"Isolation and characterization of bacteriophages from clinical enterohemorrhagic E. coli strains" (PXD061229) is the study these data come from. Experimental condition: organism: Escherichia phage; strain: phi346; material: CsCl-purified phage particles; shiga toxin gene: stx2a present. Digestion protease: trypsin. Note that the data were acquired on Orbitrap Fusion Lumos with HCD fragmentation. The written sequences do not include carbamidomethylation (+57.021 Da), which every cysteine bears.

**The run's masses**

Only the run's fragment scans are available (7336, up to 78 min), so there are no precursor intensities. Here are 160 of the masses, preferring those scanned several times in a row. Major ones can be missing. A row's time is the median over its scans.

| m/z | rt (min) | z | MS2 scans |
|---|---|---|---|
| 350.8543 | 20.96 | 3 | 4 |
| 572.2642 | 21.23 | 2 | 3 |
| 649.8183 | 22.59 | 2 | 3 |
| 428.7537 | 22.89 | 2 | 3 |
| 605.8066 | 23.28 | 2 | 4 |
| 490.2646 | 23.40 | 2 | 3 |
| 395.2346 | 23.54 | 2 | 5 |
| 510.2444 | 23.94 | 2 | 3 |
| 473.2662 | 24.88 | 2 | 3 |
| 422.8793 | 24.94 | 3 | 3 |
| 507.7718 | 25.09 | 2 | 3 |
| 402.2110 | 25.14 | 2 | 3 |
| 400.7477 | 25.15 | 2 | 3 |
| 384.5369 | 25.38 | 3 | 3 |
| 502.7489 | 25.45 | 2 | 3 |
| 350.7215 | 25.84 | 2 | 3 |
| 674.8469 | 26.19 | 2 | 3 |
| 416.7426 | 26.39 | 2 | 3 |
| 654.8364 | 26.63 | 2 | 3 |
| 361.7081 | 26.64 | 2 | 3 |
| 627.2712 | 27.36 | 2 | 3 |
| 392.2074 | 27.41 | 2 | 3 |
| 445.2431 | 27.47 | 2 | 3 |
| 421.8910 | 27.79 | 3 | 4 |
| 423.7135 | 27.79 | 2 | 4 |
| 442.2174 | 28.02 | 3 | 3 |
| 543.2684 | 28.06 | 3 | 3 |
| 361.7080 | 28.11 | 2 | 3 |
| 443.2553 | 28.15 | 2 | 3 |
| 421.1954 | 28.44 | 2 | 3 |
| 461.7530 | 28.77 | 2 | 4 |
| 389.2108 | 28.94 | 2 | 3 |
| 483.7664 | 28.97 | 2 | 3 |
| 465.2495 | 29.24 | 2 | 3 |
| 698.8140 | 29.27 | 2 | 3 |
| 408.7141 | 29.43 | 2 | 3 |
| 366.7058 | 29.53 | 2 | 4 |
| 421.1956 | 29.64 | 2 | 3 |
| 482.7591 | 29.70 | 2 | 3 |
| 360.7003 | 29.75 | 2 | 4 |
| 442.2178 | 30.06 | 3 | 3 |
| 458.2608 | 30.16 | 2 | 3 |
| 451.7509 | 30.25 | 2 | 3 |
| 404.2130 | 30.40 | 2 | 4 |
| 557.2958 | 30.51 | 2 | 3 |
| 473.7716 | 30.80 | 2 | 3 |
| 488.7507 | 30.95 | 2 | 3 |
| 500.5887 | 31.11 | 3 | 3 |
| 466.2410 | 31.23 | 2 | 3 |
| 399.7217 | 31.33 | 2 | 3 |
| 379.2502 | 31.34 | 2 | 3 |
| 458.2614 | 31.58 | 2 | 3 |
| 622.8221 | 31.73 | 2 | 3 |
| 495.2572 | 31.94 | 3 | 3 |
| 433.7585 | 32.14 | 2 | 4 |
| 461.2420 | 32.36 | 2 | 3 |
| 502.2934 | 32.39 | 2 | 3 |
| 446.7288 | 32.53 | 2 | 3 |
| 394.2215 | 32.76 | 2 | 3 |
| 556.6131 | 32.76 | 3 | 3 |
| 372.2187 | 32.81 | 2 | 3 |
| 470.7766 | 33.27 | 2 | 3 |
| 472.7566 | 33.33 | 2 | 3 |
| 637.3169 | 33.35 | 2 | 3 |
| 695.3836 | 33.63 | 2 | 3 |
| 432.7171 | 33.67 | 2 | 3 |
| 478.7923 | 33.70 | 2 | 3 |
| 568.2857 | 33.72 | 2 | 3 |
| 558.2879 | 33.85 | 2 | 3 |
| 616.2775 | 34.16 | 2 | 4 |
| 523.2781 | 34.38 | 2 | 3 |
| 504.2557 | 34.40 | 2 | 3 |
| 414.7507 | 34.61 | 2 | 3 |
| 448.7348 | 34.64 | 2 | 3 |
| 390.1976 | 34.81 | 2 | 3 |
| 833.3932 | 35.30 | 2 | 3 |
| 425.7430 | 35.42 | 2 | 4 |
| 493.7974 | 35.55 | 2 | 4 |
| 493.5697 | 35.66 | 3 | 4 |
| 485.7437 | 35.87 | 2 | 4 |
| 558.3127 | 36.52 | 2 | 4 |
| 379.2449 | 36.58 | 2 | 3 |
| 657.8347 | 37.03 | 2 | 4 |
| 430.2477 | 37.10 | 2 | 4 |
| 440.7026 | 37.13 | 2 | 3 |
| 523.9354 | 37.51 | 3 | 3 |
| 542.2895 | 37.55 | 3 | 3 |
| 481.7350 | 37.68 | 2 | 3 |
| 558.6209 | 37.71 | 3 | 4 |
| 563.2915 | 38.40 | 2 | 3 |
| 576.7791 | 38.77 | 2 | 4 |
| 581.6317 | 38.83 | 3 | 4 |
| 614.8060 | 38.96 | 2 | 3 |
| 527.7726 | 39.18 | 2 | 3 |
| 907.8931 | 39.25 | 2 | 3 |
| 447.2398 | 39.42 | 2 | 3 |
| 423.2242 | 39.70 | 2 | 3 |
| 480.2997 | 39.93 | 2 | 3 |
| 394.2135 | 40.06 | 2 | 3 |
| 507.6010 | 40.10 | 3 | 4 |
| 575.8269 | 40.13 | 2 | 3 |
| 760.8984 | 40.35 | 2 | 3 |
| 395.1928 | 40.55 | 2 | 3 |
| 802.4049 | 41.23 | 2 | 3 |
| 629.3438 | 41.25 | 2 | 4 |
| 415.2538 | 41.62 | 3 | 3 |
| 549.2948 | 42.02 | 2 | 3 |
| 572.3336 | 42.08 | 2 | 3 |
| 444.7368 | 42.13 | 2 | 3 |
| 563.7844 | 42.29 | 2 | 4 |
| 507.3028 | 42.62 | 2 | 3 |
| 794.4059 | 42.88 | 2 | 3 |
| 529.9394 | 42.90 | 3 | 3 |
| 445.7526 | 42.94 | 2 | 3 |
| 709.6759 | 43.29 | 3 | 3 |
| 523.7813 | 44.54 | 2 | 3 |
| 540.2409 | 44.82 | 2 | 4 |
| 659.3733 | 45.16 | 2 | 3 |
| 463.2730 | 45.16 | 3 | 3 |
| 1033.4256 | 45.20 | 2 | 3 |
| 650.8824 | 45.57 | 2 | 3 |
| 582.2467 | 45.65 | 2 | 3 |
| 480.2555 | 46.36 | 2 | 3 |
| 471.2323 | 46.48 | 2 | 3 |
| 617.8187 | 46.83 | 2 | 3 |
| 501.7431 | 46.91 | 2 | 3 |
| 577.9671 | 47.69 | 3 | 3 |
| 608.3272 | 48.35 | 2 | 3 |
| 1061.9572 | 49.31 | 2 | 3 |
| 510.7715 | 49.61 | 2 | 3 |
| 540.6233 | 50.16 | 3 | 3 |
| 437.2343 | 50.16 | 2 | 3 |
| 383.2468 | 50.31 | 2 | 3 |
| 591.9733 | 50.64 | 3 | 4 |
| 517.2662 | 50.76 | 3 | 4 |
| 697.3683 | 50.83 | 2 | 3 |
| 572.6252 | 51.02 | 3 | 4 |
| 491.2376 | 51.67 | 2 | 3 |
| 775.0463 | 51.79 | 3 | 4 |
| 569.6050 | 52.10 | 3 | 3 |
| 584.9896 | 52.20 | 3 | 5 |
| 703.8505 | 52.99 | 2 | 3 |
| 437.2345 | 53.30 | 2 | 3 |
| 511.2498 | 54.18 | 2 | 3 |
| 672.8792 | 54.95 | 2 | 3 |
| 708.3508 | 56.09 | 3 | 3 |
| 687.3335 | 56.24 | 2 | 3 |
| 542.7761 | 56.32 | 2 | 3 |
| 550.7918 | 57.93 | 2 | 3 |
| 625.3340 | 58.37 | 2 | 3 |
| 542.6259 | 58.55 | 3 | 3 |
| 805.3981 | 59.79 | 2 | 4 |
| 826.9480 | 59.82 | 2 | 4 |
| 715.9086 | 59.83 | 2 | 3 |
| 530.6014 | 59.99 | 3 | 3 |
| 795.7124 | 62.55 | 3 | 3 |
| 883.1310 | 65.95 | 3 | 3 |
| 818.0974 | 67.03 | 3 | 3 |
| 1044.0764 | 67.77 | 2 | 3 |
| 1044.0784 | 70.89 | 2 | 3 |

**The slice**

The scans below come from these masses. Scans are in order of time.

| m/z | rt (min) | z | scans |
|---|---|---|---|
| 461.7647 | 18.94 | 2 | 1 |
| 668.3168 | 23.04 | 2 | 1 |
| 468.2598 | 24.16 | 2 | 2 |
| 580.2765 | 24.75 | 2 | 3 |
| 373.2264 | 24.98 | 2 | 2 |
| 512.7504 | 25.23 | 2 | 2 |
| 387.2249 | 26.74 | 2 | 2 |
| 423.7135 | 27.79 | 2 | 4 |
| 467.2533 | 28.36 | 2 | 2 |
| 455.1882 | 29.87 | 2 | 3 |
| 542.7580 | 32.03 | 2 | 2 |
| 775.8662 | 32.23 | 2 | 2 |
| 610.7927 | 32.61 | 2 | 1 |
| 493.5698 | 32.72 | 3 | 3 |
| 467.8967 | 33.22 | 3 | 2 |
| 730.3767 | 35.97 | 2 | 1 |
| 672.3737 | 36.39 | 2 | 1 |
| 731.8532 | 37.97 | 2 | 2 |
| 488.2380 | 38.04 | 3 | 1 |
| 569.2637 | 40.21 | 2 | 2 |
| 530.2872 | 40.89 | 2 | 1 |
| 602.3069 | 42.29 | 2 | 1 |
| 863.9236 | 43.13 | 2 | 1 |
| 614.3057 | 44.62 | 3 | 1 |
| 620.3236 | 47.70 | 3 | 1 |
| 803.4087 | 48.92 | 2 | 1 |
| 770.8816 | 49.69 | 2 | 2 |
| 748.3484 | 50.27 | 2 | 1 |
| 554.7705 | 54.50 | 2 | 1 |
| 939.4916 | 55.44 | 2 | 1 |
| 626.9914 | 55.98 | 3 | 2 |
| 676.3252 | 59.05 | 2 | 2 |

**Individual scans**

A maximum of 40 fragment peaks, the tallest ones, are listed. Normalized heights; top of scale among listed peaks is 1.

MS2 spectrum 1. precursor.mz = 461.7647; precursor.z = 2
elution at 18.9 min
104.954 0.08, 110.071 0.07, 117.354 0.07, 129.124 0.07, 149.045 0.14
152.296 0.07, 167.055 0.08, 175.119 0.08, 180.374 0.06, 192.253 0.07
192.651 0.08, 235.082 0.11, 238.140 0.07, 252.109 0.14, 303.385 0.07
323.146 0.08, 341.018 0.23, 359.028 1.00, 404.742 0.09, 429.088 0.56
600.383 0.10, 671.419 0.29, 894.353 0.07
Labelled peaks:
- y6+, 671.419
- b2+, 252.109
- b2-NH3+, 235.082
- y5+, 600.383
- y7++, 404.742
- y1+, 175.119
- b3+, 323.146
- H immonium, 110.071
Hits: {"NHAVVINR": "98%"}

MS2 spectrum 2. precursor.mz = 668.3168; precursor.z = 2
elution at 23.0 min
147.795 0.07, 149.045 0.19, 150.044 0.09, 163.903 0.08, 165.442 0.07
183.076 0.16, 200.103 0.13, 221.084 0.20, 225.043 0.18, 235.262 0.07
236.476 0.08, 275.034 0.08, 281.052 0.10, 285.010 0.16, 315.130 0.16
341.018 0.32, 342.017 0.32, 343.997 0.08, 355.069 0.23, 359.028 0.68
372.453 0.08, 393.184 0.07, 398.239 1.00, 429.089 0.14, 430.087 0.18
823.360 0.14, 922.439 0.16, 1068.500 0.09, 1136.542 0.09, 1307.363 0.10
Labelled peaks:
- b2-NH3+, 183.076
- b3+, 315.130
- y8+, 922.439
- y7+, 823.360
- b2+, 200.103
- y10+, 1136.542
Hits: {"AQDVVTEDTTEK": "90%"}

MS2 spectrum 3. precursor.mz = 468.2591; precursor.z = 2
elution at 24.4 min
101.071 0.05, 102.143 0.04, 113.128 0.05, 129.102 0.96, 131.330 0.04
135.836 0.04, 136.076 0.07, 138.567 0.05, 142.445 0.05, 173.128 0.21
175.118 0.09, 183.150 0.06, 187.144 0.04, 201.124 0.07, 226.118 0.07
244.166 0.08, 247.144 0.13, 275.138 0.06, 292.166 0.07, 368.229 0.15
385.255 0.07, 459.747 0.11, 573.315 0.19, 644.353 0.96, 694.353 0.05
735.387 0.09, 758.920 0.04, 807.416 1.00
Labelled peaks:
- y7+, 807.416
- y6+, 644.353
- y5+, 573.315
- y3-NH3+, 368.229
- prec-NH3++, 459.747
- y1+, 175.118
- Y immonium, 136.076
- y3+, 385.255
- b2+, 292.166
- b2-NH3+, 275.138
Hits: {"KYAGMPIR": "99%"}

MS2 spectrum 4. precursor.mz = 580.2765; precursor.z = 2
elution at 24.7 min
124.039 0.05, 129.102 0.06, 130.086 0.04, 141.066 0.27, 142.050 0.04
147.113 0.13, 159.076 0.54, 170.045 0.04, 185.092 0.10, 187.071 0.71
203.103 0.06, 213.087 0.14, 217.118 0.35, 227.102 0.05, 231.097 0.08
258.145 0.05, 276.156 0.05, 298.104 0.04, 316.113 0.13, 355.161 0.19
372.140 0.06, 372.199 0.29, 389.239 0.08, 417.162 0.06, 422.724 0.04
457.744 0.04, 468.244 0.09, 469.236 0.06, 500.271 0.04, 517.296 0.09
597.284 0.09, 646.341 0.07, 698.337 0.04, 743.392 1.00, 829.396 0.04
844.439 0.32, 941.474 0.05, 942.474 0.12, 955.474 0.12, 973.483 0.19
Labelled peaks:
- y6+, 743.392
- b2+, 187.071
- a2+, 159.076
- y7+, 844.439
- y6++, 372.199
- int(PEQ), 355.161
- y8+, 973.483
- int(ET-H2O), 213.087
- b3+, 316.113
- y1+, 147.113
- y8-H2O+, 955.474
- int(PEQLE), 597.284
- y4+, 517.296
- int(PEQL), 468.244
- y3+, 389.239
- int(ET), 231.097
- y5+, 646.341
- b4+, 417.162
- int(ET-CO), 203.103
- y1-H2O+, 129.102
- int(PE), 227.102
- y2+, 276.156
- y2-H2O+, 258.145
- y7++, 422.724
- b3-H2O+, 298.104
- y4-NH3+, 500.271
- y1-NH3+, 130.086
Hits: {"GEETPEQLEK": "99%"}

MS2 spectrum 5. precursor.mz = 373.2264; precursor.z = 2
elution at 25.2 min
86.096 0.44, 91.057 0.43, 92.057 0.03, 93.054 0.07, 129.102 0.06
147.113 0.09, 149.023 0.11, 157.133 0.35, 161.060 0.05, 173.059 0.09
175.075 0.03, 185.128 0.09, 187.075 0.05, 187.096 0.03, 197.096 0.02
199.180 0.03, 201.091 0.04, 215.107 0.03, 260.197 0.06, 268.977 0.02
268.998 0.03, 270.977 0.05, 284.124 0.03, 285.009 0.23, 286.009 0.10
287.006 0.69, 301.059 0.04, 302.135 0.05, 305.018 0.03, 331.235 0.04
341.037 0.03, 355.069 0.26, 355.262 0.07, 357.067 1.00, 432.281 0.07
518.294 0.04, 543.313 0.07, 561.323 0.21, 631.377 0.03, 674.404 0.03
Labelled peaks:
- L/I immonium, 86.096
- a2+, 157.133
- y5+, 561.323
- y1+, 147.113
- b2+, 185.128
- y4+, 432.281
- y5-H2O+, 543.313
- y1-H2O+, 129.102
- y2+, 260.197
- int(ETA), 302.135
- y3+, 331.235
- y6+, 674.404
- int(ETA-H2O), 284.124
Hits: {"ALETALK": "99%"}

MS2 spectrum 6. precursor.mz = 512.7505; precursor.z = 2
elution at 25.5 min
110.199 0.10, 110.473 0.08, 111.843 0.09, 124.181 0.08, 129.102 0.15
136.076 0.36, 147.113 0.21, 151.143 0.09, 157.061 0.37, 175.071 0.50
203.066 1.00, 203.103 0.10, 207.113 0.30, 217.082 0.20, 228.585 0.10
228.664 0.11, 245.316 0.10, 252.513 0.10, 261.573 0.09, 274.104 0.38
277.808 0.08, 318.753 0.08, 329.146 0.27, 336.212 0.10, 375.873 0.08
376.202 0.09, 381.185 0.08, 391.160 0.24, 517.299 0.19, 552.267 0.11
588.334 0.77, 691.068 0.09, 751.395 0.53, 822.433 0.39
Labelled peaks:
- b2+, 203.066
- y5+, 588.334
- y6+, 751.395
- a2+, 175.071
- y7+, 822.433
- b3+, 274.104
- Y immonium, 136.076
- int(AEQ), 329.146
- y1+, 147.113
- y4+, 517.299
- y1-H2O+, 129.102
- y6++, 376.202
Hits: {"SDAYAEQIK": "99%"}

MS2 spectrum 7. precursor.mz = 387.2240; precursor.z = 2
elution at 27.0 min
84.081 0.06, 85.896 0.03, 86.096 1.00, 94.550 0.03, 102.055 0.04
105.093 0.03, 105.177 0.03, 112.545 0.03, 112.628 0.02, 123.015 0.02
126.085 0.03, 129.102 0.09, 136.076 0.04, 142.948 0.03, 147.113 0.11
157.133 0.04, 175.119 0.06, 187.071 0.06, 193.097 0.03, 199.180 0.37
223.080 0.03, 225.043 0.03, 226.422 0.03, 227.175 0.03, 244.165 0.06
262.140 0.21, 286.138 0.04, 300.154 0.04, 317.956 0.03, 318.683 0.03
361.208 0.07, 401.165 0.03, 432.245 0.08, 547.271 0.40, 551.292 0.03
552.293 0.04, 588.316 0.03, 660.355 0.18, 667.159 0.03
Labelled peaks:
- L/I immonium, 86.096
- y5+, 547.271
- a2+, 199.180
- y2+, 262.140
- y6+, 660.355
- y1+, 147.113
- y1-H2O+, 129.102
- y4+, 432.245
- y3+, 361.208
- K-NH3 immonium, 84.081
- int(DA), 187.071
- int(LDA), 300.154
- int(DAV), 286.138
- b2+, 227.175
- int(DAVD), 401.165
Hits: {"LLDAVDK": "99%"}

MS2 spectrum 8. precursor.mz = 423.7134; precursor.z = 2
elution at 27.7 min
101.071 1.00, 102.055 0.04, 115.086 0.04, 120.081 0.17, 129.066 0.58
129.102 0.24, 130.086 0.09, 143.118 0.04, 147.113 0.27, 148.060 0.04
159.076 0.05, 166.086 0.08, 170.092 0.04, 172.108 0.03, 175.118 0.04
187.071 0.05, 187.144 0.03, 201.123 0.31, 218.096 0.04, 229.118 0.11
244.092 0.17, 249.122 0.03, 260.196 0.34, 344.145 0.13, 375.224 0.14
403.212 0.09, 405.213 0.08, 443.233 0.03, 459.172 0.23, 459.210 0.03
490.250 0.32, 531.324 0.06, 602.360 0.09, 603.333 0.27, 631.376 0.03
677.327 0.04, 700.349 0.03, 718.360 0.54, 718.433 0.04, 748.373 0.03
Labelled peaks:
- a2+, 101.071
- b2+, 129.066
- y6+, 718.360
- y2+, 260.196
- y4+, 490.250
- int(DI-CO), 201.123
- y5+, 603.333
- y1+, 147.113
- y1-H2O+, 129.102
- int(DIDD), 459.172
- b3+, 244.092
- y3+, 375.224
- int(DID), 344.145
- int(DI), 229.118
- y1-NH3+, 130.086
- int(AD), 187.071
- int(AD-CO), 159.076
- y6-H2O+, 700.349
Hits: {"GADIDDLK": "99%"}

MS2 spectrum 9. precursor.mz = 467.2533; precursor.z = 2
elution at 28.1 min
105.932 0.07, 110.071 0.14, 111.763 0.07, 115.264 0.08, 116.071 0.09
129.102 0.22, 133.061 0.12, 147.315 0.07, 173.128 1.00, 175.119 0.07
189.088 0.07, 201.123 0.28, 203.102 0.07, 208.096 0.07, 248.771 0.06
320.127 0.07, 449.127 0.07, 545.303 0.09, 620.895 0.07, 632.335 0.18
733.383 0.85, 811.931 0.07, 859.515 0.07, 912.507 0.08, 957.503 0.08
Labelled peaks:
- a2+, 173.128
- y6+, 733.383
- b2+, 201.123
- y5+, 632.335
- y4+, 545.303
- int(TS), 189.088
- y1+, 175.119
Hits: {"SITSQLER": "99%"}

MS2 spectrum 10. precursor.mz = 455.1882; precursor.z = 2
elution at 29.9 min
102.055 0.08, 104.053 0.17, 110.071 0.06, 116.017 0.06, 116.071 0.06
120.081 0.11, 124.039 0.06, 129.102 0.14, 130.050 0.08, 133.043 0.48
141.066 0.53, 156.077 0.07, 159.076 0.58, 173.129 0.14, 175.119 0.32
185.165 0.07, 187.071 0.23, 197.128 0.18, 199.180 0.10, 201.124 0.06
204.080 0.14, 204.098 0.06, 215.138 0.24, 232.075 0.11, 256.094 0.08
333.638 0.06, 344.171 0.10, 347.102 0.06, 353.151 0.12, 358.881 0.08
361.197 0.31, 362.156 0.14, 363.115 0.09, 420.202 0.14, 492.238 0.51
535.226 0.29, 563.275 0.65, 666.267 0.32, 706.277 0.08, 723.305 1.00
Labelled peaks:
- y5+, 723.305
- y4+, 563.275
- a2+, 159.076
- y3+, 492.238
- C(cam) immonium, 133.043
- y1+, 175.119
- y2+, 361.197
- b2+, 187.071
- M immonium, 104.053
- y5++, 362.156
- int(CA-CO), 204.080
- int(CA), 232.075
- y2-NH3+, 344.171
- int(CAM), 363.115
- E immonium, 102.055
- y5-NH3+, 706.277
- b3+, 347.102
Hits: {"GECAMWR": "99%"}

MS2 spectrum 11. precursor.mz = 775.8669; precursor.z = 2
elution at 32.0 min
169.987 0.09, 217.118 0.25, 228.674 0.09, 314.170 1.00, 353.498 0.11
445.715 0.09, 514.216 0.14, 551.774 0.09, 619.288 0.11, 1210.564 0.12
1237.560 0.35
Labelled peaks:
- b3+, 314.170
- y11+, 1237.560
- y11++, 619.288
Hits: {"LAEAINAEFADACR": "60%", "something unlisted": "40%"}

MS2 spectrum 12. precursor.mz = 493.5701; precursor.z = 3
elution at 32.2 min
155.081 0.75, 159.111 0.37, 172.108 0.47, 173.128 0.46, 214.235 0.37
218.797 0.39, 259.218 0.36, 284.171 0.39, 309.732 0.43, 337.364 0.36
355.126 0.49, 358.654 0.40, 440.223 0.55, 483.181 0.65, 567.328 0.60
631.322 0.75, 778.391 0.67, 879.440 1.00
Labelled peaks:
- y7+, 879.440
- y5+, 631.322
- y6+, 778.391
- b5-H2O+, 483.181
- y5-CH4SO+, 567.328
- y7++, 440.223
- b4-NH3+, 355.126
- a2+, 172.108
- y2+, 284.171
Hits: {"QAGDEVTFSIM(ox)HK": "90%"}

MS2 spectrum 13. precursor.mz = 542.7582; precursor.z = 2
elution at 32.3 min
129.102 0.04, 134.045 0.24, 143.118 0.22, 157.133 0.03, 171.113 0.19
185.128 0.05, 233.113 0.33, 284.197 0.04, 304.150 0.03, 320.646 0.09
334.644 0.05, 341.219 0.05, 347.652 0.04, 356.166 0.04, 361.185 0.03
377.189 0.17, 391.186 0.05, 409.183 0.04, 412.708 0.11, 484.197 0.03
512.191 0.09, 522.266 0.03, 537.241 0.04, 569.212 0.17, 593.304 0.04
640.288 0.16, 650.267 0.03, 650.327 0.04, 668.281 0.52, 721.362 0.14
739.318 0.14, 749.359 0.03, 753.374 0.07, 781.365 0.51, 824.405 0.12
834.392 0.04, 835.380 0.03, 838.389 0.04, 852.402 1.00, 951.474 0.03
Labelled peaks:
- b8+, 852.402
- b6+, 668.281
- b7+, 781.365
- y2+, 233.113
- y1+, 134.045
- int(AV-CO), 143.118
- int(AV), 171.113
- b5+, 569.212
- a6+, 640.288
- a8+, 824.405
- b4+, 512.191
- a7+, 753.374
- b7++, 391.186
- int(IA), 185.128
- b6++, 334.644
- int(GVIA), 341.219
- b8-H2O+, 834.392
- int(DHGV), 409.183
- int(VIA), 284.197
- a4+, 484.197
- b9+, 951.474
- int(IA-CO), 157.133
- y3+, 304.150
- b8-NH3+, 835.380
- b6-H2O+, 650.267
Hits: {"MQDHGVIAVD": "99%"}

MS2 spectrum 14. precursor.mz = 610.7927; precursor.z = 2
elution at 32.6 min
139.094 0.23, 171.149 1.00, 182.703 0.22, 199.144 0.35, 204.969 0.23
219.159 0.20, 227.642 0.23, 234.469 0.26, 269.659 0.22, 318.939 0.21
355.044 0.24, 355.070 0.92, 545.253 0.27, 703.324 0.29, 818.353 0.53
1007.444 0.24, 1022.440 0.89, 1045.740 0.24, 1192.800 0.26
Labelled peaks:
- a2+, 171.149
- y10+, 1022.440
- y8+, 818.353
- b2+, 199.144
- y7+, 703.324
- y5+, 545.253
Hits: {"VVGFDGTPDGEK": "90%"}

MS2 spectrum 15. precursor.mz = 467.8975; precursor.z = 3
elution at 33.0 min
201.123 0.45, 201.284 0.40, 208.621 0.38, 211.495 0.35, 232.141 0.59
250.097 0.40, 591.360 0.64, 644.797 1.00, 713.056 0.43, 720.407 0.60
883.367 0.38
Labelled peaks:
- y11++, 644.797
- y5+, 591.360
- y6+, 720.407
- y2+, 232.141
- b2+, 201.123
Hits: {"ISDDNHELFVGR": "90%"}

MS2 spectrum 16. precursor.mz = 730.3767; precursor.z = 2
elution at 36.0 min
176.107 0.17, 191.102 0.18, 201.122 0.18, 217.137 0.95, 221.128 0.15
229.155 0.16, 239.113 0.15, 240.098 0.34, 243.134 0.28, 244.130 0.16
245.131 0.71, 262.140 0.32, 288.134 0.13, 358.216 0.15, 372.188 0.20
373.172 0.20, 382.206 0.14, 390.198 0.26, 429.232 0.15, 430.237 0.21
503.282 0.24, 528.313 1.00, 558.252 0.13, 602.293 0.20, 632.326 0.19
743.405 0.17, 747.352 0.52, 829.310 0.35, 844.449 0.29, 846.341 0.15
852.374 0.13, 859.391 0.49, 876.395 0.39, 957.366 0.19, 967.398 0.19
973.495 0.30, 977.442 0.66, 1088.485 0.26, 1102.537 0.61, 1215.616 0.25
Labelled peaks:
- y5+, 528.313
- a2+, 217.137
- b2+, 245.131
- y10+, 1102.537
- y9+, 973.495
- y8+, 844.449
- y11+, 1215.616
- y7+, 743.405
- b3+, 358.216
- int(PGNI), 382.206
Hits: {"MLIEETSQPGNIK": "99%"}

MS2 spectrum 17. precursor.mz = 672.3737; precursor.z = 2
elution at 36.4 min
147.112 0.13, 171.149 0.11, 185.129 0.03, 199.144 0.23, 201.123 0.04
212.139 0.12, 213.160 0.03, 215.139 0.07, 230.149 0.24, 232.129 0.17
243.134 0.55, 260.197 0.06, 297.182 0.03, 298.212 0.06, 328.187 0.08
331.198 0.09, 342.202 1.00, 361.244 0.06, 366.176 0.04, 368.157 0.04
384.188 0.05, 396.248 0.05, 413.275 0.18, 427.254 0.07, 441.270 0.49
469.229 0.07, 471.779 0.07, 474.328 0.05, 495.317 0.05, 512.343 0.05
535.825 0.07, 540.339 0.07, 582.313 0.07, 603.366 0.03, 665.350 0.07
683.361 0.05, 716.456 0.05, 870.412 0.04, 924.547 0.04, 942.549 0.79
Labelled peaks:
- y8+, 942.549
- y1+, 147.112
- int(PELE), 469.229
- y8++, 471.779
- y9++, 535.825
- int(PELEL), 582.313
- y3+, 361.244
- y2+, 260.197
- b4-H2O+, 384.188
- y4+, 474.328
- y6+, 716.456
- int(PELELT), 683.361
- b8+, 870.412
- y8-H2O+, 924.547
- y5+, 603.366
Hits: {"GDTKPELELTLK": "99%"}

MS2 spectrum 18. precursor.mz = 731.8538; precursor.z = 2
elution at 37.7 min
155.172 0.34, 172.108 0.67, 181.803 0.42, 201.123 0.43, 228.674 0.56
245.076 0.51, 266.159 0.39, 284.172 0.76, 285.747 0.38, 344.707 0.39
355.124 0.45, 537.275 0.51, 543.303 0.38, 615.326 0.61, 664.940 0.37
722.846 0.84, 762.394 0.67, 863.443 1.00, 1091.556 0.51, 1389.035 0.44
Relative to scan 12, this peptide measures about 16.00 Da lighter. Shared peaks include scan 12's y2+. Moved by the same mass: scan 12's y5+ to 615.326, y6+ to 762.394, y7+ to 863.443.
Labelled peaks:
- y7+, 863.443
- prec-H2O++, 722.846
- y2+, 284.172
- y6+, 762.394
- a2+, 172.108
- y5+, 615.326
- int(DE), 245.076
- y9+, 1091.556
- y9-H2O++, 537.275
- b4-NH3+, 355.124
- int(VT), 201.123
- y2-H2O+, 266.159
Hits: {"QAGDEVTFSIMHK": "90%"}

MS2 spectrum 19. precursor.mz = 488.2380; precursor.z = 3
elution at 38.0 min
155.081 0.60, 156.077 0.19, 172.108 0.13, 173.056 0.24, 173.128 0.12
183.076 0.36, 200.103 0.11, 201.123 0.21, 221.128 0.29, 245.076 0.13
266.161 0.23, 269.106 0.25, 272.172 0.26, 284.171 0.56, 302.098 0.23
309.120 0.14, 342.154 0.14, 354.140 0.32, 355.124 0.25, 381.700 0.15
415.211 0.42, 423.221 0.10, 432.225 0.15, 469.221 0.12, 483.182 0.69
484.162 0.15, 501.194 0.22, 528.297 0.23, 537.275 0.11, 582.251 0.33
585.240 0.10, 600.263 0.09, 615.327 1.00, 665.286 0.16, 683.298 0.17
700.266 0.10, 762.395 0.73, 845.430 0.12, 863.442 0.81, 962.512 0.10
Same neutral mass as scan 18, in a different charge state and at about the same time. Shared peaks include scan 18's y2+, y5+, y6+ and y7+.
Labelled peaks:
- y5+, 615.327
- y7+, 863.442
- y6+, 762.395
- b5-H2O+, 483.182
- y2+, 284.171
- y3+, 415.211
- b2-NH3+, 183.076
- b6-H2O+, 582.251
- b4-H2O+, 354.140
- int(MH), 269.106
- b4-NH3+, 355.124
- int(GD), 173.056
- int(GDE), 302.098
- y2-H2O+, 266.161
- y4+, 528.297
- b5+, 501.194
- int(VT), 201.123
- b7-H2O+, 683.298
- b5-NH3+, 484.162
- y6++, 381.700
- y7++, 432.225
- int(DE), 245.076
- a2+, 172.108
- int(VT-CO), 173.128
- y7-H2O+, 845.430
- int(SIMH), 469.221
- y9-H2O++, 537.275
- b2+, 200.103
- y8+, 962.512
- y7-H2O++, 423.221
- b6+, 600.263
Hits: {"QAGDEVTFSIMHK": "99%"}

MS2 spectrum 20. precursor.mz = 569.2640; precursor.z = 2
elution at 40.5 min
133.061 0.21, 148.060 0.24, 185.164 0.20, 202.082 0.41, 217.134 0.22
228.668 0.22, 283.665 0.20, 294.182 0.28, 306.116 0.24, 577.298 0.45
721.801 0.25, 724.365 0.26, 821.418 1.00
Labelled peaks:
- y7+, 821.418
- y5+, 577.298
- b2+, 202.082
- y2+, 294.182
- y6+, 724.365
Hits: {"NSDPFGPEFK": "99%"}

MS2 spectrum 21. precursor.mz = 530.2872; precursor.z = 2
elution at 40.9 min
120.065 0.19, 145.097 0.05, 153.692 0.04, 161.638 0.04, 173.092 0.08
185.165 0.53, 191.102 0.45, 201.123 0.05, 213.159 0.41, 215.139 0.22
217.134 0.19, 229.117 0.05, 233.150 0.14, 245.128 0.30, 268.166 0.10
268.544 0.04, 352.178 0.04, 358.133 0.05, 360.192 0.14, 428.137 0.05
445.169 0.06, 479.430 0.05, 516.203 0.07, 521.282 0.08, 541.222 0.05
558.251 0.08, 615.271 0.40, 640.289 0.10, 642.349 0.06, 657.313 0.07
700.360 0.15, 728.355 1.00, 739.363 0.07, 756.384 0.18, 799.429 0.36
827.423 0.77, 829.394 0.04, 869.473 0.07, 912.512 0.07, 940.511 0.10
Labelled peaks:
- b6+, 728.355
- b7+, 827.423
- int(VI-CO), 185.165
- int(VI), 213.159
- b5+, 615.271
- a7+, 799.429
- y2-H2O+, 215.139
- y1+, 120.065
- a6+, 700.360
- y2+, 233.150
- b8+, 940.511
- prec-H2O++, 521.282
- a8+, 912.512
- b4+, 516.203
- int(EV), 229.117
- int(EV-CO), 201.123
Hits: {"RDDEVIVLT": "99%"}

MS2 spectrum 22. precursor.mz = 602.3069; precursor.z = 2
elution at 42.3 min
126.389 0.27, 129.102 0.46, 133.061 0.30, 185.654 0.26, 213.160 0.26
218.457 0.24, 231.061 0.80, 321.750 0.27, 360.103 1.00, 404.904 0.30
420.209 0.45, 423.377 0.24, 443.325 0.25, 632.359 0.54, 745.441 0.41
Labelled peaks:
- b3+, 360.103
- b2+, 231.061
- y6+, 632.359
- y4+, 420.209
- y7+, 745.441
- int(VI), 213.160
Hits: {"DDEVIVLTGKD": "99%"}

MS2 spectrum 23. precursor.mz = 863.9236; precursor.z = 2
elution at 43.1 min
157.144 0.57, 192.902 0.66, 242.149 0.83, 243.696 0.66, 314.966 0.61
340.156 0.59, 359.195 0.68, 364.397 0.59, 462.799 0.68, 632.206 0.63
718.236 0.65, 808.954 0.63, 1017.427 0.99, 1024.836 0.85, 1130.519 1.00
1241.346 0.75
Labelled peaks:
- y10+, 1130.519
- y9+, 1017.427
- b2+, 242.149
- y3+, 359.195
Hits: {"LQQQVINWAGDDPDK": "90%"}

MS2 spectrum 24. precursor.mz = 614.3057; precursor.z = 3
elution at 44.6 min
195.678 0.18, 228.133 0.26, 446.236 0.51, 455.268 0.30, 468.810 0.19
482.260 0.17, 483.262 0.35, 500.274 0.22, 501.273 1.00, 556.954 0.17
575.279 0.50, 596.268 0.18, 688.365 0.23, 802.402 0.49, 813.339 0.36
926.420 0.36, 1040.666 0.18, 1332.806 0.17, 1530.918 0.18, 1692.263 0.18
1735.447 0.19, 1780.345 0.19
Labelled peaks:
- y4+, 446.236
- y5+, 575.279
- y7+, 802.402
- b9+, 926.420
- b8+, 813.339
- y6+, 688.365
- y15+++, 556.954
Hits: {"GDNKPADDLLNLEGVDR": "90%"}

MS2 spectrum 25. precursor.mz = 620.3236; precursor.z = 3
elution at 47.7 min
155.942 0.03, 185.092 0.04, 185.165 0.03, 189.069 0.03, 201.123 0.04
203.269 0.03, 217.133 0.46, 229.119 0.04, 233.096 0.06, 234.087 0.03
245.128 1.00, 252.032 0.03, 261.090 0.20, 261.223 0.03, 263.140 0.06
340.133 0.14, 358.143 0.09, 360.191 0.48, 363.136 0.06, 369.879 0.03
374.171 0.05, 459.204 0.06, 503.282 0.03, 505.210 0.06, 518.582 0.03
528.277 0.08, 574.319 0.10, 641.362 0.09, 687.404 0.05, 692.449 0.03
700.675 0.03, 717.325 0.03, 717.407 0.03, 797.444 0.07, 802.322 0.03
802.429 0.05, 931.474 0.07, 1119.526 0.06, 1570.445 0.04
Labelled peaks:
- y5+, 574.319
- b7+, 641.362
- b6+, 528.277
- y8+, 931.474
- b9+, 797.444
- y10+, 1119.526
- y7+, 802.429
- y6+, 687.404
- y4+, 503.282
Hits: {"KAAGAELVGMEDLADQIK": "99%"}

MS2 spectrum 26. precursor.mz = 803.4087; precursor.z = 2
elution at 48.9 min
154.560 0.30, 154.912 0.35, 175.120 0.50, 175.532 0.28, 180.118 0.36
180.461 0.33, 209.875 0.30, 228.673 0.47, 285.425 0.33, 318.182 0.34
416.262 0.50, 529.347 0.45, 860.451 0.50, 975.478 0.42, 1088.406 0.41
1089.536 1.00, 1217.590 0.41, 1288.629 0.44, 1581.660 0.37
Labelled peaks:
- y10+, 1089.536
- y4+, 416.262
- y1+, 175.120
- y5+, 529.347
- y12+, 1288.629
- y9+, 975.478
- y11+, 1217.590
- b3+, 318.182
Hits: {"AVFAQNDEMALGALR": "99%"}

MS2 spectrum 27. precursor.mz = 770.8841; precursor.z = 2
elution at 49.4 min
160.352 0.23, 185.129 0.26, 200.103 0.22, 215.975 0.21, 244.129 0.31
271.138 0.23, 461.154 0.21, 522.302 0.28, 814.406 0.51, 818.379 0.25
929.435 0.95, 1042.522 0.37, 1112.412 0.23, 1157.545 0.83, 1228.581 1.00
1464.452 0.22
Labelled peaks:
- y10+, 1228.581
- y7+, 929.435
- y9+, 1157.545
- y6+, 814.406
- y8+, 1042.522
- y4+, 522.302
- b2+, 185.129
- int(AQA), 271.138
- int(AQ), 200.103
Hits: {"IAQADLDEYLYAR": "99%"}

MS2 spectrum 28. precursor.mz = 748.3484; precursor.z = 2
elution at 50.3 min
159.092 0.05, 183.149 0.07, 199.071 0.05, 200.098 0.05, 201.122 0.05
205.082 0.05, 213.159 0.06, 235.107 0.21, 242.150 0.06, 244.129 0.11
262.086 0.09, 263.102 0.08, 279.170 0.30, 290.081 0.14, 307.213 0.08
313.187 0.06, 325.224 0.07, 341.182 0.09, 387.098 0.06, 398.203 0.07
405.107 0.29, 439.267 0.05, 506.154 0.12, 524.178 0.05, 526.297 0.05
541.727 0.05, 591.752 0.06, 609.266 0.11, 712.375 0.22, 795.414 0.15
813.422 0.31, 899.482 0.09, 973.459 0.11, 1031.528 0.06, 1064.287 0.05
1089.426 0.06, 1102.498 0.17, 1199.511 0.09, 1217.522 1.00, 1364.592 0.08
Labelled peaks:
- b10+, 1217.522
- b7+, 813.422
- y2+, 279.170
- int(CED), 405.107
- b6+, 712.375
- int(DF-CO), 235.107
- b9+, 1102.498
- b7-H2O+, 795.414
- int(CE), 290.081
- int(TCED), 506.154
- b8+, 973.459
- b10++, 609.266
- b10-H2O+, 1199.511
- int(TC), 262.086
- b11+, 1364.592
- int(DF), 263.102
- b3-H2O+, 307.213
- b3+, 325.224
- int(PVNS), 398.203
- int(CED-H2O), 387.098
- b5+, 526.297
- W immonium, 159.092
- b4+, 439.267
Hits: {"KPVNSWTCEDFL": "99%"}

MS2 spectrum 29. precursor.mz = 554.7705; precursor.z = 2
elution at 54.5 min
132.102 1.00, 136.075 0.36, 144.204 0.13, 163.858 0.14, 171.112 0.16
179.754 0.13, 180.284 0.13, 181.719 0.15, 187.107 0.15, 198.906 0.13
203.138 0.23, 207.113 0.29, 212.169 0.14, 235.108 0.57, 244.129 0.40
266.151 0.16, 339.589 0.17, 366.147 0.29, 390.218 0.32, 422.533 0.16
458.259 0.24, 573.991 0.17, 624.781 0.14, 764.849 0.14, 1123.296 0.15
Labelled peaks:
- y1+, 132.102
- b2+, 235.108
- Y immonium, 136.075
- b3+, 366.147
- a2+, 207.113
- y5+, 458.259
- y2+, 203.138
- int(IG), 171.112
Hits: {"YAMIGDPTGAL": "99%"}

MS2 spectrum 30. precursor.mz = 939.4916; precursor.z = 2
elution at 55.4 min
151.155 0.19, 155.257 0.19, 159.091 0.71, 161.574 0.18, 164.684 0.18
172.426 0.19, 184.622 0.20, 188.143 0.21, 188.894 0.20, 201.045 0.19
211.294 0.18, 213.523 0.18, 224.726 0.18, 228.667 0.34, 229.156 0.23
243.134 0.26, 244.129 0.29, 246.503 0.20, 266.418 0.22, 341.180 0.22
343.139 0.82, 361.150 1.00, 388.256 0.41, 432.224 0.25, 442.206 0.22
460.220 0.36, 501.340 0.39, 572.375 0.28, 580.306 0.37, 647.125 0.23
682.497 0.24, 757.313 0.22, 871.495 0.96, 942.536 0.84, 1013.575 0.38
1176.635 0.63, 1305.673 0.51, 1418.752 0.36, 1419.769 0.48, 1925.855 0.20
Labelled peaks:
- b3+, 361.150
- y9+, 871.495
- y10+, 942.536
- b3-H2O+, 343.139
- W immonium, 159.091
- y12+, 1176.635
- y13+, 1305.673
- y3+, 388.256
- y4+, 501.340
- y11+, 1013.575
- y12-NH3++, 580.306
- b4+, 460.220
- y14+, 1418.752
- y5+, 572.375
- int(LE), 243.134
- a4+, 432.224
- b4-H2O+, 442.206
Hits: {"SSWVLEYAAGNGAALLQK": "99%"}

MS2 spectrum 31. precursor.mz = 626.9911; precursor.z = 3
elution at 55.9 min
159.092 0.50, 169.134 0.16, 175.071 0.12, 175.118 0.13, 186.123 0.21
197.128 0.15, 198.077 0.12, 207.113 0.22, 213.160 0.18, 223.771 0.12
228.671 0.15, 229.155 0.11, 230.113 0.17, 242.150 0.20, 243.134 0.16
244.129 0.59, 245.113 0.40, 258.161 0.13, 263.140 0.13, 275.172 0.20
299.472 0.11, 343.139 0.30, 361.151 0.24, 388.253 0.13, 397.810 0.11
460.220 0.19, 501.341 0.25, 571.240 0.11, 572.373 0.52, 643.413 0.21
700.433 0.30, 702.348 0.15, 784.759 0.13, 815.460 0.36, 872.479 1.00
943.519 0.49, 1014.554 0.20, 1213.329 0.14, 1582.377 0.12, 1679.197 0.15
Relative to scan 30, this peptide measures about 0.98 Da heavier. Shared peaks include that scan's b3+, b4+, y3+, y4+ and y5+. Shifted by that mass: that scan's y9+ to 872.479, y10+ to 943.519, y11+ to 1014.554.
Labelled peaks:
- y9+, 872.479
- y5+, 572.373
- W immonium, 159.092
- y10+, 943.519
- y8+, 815.460
- b3-H2O+, 343.139
- y7+, 700.433
- y4+, 501.341
- b3+, 361.151
- y6+, 643.413
- y11+, 1014.554
- y2+, 275.172
- int(LQ), 242.150
- b4+, 460.220
- int(VL), 213.160
- int(LE), 243.134
- b6+, 702.348
- y3+, 388.253
- b2+, 175.071
Hits: {"SSWVLEYAAGN(deam)GAALLQK": "99%"}

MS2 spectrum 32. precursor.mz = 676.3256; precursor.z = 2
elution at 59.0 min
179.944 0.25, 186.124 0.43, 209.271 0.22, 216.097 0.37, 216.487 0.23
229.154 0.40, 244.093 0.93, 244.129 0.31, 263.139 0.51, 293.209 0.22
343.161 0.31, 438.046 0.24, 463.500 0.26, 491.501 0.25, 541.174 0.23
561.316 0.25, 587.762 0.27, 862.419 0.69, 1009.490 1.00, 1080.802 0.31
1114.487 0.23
Labelled peaks:
- y7+, 1009.490
- b2+, 244.093
- y6+, 862.419
- a2+, 216.097
- b3+, 343.161
- y4+, 561.316
Hits: {"NEVFWDWLSR": "90%"}

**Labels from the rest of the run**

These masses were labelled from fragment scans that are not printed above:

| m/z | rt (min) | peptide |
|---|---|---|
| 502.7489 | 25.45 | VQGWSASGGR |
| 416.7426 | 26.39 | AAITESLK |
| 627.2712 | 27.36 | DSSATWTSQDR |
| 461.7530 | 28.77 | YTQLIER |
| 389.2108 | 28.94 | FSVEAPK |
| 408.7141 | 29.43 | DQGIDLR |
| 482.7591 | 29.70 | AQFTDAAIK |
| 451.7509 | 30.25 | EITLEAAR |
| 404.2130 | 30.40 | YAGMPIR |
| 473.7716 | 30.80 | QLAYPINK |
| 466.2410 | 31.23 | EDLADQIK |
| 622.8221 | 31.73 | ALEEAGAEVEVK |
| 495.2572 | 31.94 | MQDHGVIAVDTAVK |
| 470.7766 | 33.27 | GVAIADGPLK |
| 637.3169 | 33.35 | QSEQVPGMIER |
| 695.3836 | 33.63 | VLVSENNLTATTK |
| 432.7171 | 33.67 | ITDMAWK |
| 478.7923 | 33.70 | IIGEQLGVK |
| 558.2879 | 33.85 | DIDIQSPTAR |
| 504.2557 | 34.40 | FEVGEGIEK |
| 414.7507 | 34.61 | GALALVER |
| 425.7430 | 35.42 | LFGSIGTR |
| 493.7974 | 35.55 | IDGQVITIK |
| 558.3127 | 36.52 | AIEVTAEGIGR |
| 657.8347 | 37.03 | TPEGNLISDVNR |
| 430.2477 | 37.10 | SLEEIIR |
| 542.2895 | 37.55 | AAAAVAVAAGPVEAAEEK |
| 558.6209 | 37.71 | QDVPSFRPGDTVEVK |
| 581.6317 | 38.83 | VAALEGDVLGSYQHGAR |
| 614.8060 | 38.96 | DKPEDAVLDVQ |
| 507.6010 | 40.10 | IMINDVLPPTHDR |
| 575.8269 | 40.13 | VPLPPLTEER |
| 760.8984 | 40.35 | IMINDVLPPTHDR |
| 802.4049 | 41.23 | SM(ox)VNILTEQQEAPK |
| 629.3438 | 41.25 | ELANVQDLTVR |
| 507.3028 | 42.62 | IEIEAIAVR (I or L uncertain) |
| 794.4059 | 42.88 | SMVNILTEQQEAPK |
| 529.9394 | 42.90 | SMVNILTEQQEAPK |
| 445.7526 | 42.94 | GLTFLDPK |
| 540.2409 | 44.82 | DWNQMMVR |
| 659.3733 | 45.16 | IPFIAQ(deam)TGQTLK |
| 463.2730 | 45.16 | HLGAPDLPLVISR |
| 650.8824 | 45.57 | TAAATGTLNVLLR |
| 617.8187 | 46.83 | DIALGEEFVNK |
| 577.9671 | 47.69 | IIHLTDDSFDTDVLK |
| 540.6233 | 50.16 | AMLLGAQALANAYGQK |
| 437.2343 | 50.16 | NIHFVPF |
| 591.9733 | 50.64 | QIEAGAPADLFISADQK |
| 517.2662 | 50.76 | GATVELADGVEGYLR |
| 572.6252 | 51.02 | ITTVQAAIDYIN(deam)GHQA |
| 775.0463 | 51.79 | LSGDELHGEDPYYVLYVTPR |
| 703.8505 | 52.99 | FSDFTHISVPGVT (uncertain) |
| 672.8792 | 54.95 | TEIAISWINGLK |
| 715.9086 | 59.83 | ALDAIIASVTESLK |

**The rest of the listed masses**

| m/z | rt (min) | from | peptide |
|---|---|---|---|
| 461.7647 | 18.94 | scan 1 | NHAVVINR |
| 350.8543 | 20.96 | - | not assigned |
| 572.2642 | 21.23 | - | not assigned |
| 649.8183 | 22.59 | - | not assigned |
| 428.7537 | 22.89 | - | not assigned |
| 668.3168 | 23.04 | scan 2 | AQDVVTEDTTEK |
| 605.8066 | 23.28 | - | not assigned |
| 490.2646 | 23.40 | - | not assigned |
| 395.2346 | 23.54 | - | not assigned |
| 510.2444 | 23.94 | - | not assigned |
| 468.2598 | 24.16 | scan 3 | KYAGMPIR |
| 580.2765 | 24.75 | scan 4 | GEETPEQLEK |
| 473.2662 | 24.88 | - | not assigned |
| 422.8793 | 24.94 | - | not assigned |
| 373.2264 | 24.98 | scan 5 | ALETALK |
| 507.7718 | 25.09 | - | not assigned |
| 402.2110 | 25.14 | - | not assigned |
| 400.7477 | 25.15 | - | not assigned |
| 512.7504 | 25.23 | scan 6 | SDAYAEQIK |
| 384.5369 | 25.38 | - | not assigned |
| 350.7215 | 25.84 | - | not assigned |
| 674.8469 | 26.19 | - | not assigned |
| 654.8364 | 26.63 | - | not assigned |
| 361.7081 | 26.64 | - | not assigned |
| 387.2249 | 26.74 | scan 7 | LLDAVDK |
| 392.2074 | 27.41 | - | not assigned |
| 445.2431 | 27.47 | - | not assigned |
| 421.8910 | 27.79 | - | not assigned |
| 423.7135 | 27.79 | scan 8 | GADIDDLK |
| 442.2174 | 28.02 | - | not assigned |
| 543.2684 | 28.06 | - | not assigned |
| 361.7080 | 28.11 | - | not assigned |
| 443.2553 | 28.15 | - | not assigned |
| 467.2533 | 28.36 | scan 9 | SITSQLER |
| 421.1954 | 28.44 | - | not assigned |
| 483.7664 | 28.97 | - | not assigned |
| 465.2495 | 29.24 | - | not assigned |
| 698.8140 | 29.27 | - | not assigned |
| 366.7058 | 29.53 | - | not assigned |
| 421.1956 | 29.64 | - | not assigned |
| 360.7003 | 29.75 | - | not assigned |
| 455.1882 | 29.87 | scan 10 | GECAMWR |
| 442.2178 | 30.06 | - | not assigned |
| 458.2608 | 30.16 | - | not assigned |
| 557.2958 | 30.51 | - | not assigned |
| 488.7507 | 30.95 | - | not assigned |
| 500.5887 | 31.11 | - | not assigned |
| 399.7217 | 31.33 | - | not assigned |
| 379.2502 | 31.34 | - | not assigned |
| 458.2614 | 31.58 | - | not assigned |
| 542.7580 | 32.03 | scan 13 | MQDHGVIAVD |
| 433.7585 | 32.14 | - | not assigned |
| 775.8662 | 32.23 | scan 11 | LAEAINAEFADACR (uncertain) |
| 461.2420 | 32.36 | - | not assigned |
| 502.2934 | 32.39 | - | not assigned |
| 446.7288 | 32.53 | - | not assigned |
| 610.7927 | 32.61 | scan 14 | VVGFDGTPDGEK |
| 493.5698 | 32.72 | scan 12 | QAGDEVTFSIM(ox)HK |
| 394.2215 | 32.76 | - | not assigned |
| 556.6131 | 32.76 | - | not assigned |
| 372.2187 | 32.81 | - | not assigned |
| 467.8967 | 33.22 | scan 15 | ISDDNHELFVGR |
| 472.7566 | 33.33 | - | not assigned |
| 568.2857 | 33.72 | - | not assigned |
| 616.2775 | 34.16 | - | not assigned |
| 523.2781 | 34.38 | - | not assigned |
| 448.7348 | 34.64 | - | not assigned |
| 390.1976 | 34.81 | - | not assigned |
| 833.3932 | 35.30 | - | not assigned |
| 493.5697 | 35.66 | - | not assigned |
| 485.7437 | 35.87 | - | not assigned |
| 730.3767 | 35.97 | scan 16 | MLIEETSQPGNIK |
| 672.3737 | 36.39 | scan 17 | GDTKPELELTLK |
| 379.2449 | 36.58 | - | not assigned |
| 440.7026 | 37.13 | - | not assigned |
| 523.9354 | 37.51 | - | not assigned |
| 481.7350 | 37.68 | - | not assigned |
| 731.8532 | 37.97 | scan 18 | QAGDEVTFSIMHK |
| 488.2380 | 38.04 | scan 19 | QAGDEVTFSIMHK |
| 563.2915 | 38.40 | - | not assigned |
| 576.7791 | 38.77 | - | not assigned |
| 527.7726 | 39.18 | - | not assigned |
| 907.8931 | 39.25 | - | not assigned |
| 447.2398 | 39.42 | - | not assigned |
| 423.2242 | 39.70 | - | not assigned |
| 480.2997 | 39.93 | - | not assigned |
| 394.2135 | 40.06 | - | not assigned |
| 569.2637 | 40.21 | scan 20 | NSDPFGPEFK |
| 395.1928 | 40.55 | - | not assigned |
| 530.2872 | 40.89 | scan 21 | RDDEVIVLT |
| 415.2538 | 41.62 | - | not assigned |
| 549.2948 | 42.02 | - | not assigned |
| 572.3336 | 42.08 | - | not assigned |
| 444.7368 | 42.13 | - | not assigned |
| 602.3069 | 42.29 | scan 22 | DDEVIVLTGKD |
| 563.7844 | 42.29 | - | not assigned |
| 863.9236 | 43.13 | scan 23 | LQQQVINWAGDDPDK |
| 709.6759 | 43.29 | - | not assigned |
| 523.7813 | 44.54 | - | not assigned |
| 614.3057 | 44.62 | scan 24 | GDNKPADDLLNLEGVDR |
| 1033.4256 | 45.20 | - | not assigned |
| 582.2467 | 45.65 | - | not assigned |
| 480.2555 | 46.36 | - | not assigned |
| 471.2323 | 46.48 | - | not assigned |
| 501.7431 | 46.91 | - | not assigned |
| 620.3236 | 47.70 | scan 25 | KAAGAELVGMEDLADQIK |
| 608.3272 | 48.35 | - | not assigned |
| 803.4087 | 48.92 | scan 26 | AVFAQNDEMALGALR |
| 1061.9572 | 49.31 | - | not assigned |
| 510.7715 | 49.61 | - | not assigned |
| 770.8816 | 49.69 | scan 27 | IAQADLDEYLYAR |
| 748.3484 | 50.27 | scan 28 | KPVNSWTCEDFL |
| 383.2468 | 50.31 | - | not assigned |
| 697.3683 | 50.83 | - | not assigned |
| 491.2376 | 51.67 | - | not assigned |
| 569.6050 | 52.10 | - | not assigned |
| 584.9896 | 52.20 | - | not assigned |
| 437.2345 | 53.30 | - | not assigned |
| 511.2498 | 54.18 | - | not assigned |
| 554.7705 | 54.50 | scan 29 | YAMIGDPTGAL |
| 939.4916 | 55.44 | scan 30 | SSWVLEYAAGNGAALLQK |
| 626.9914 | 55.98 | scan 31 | SSWVLEYAAGN(deam)GAALLQK |
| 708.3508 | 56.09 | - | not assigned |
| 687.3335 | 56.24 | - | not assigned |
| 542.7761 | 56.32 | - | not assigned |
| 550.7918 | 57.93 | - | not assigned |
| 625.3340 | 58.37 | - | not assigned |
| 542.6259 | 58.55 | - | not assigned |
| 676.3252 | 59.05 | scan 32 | NEVFWDWLSR |
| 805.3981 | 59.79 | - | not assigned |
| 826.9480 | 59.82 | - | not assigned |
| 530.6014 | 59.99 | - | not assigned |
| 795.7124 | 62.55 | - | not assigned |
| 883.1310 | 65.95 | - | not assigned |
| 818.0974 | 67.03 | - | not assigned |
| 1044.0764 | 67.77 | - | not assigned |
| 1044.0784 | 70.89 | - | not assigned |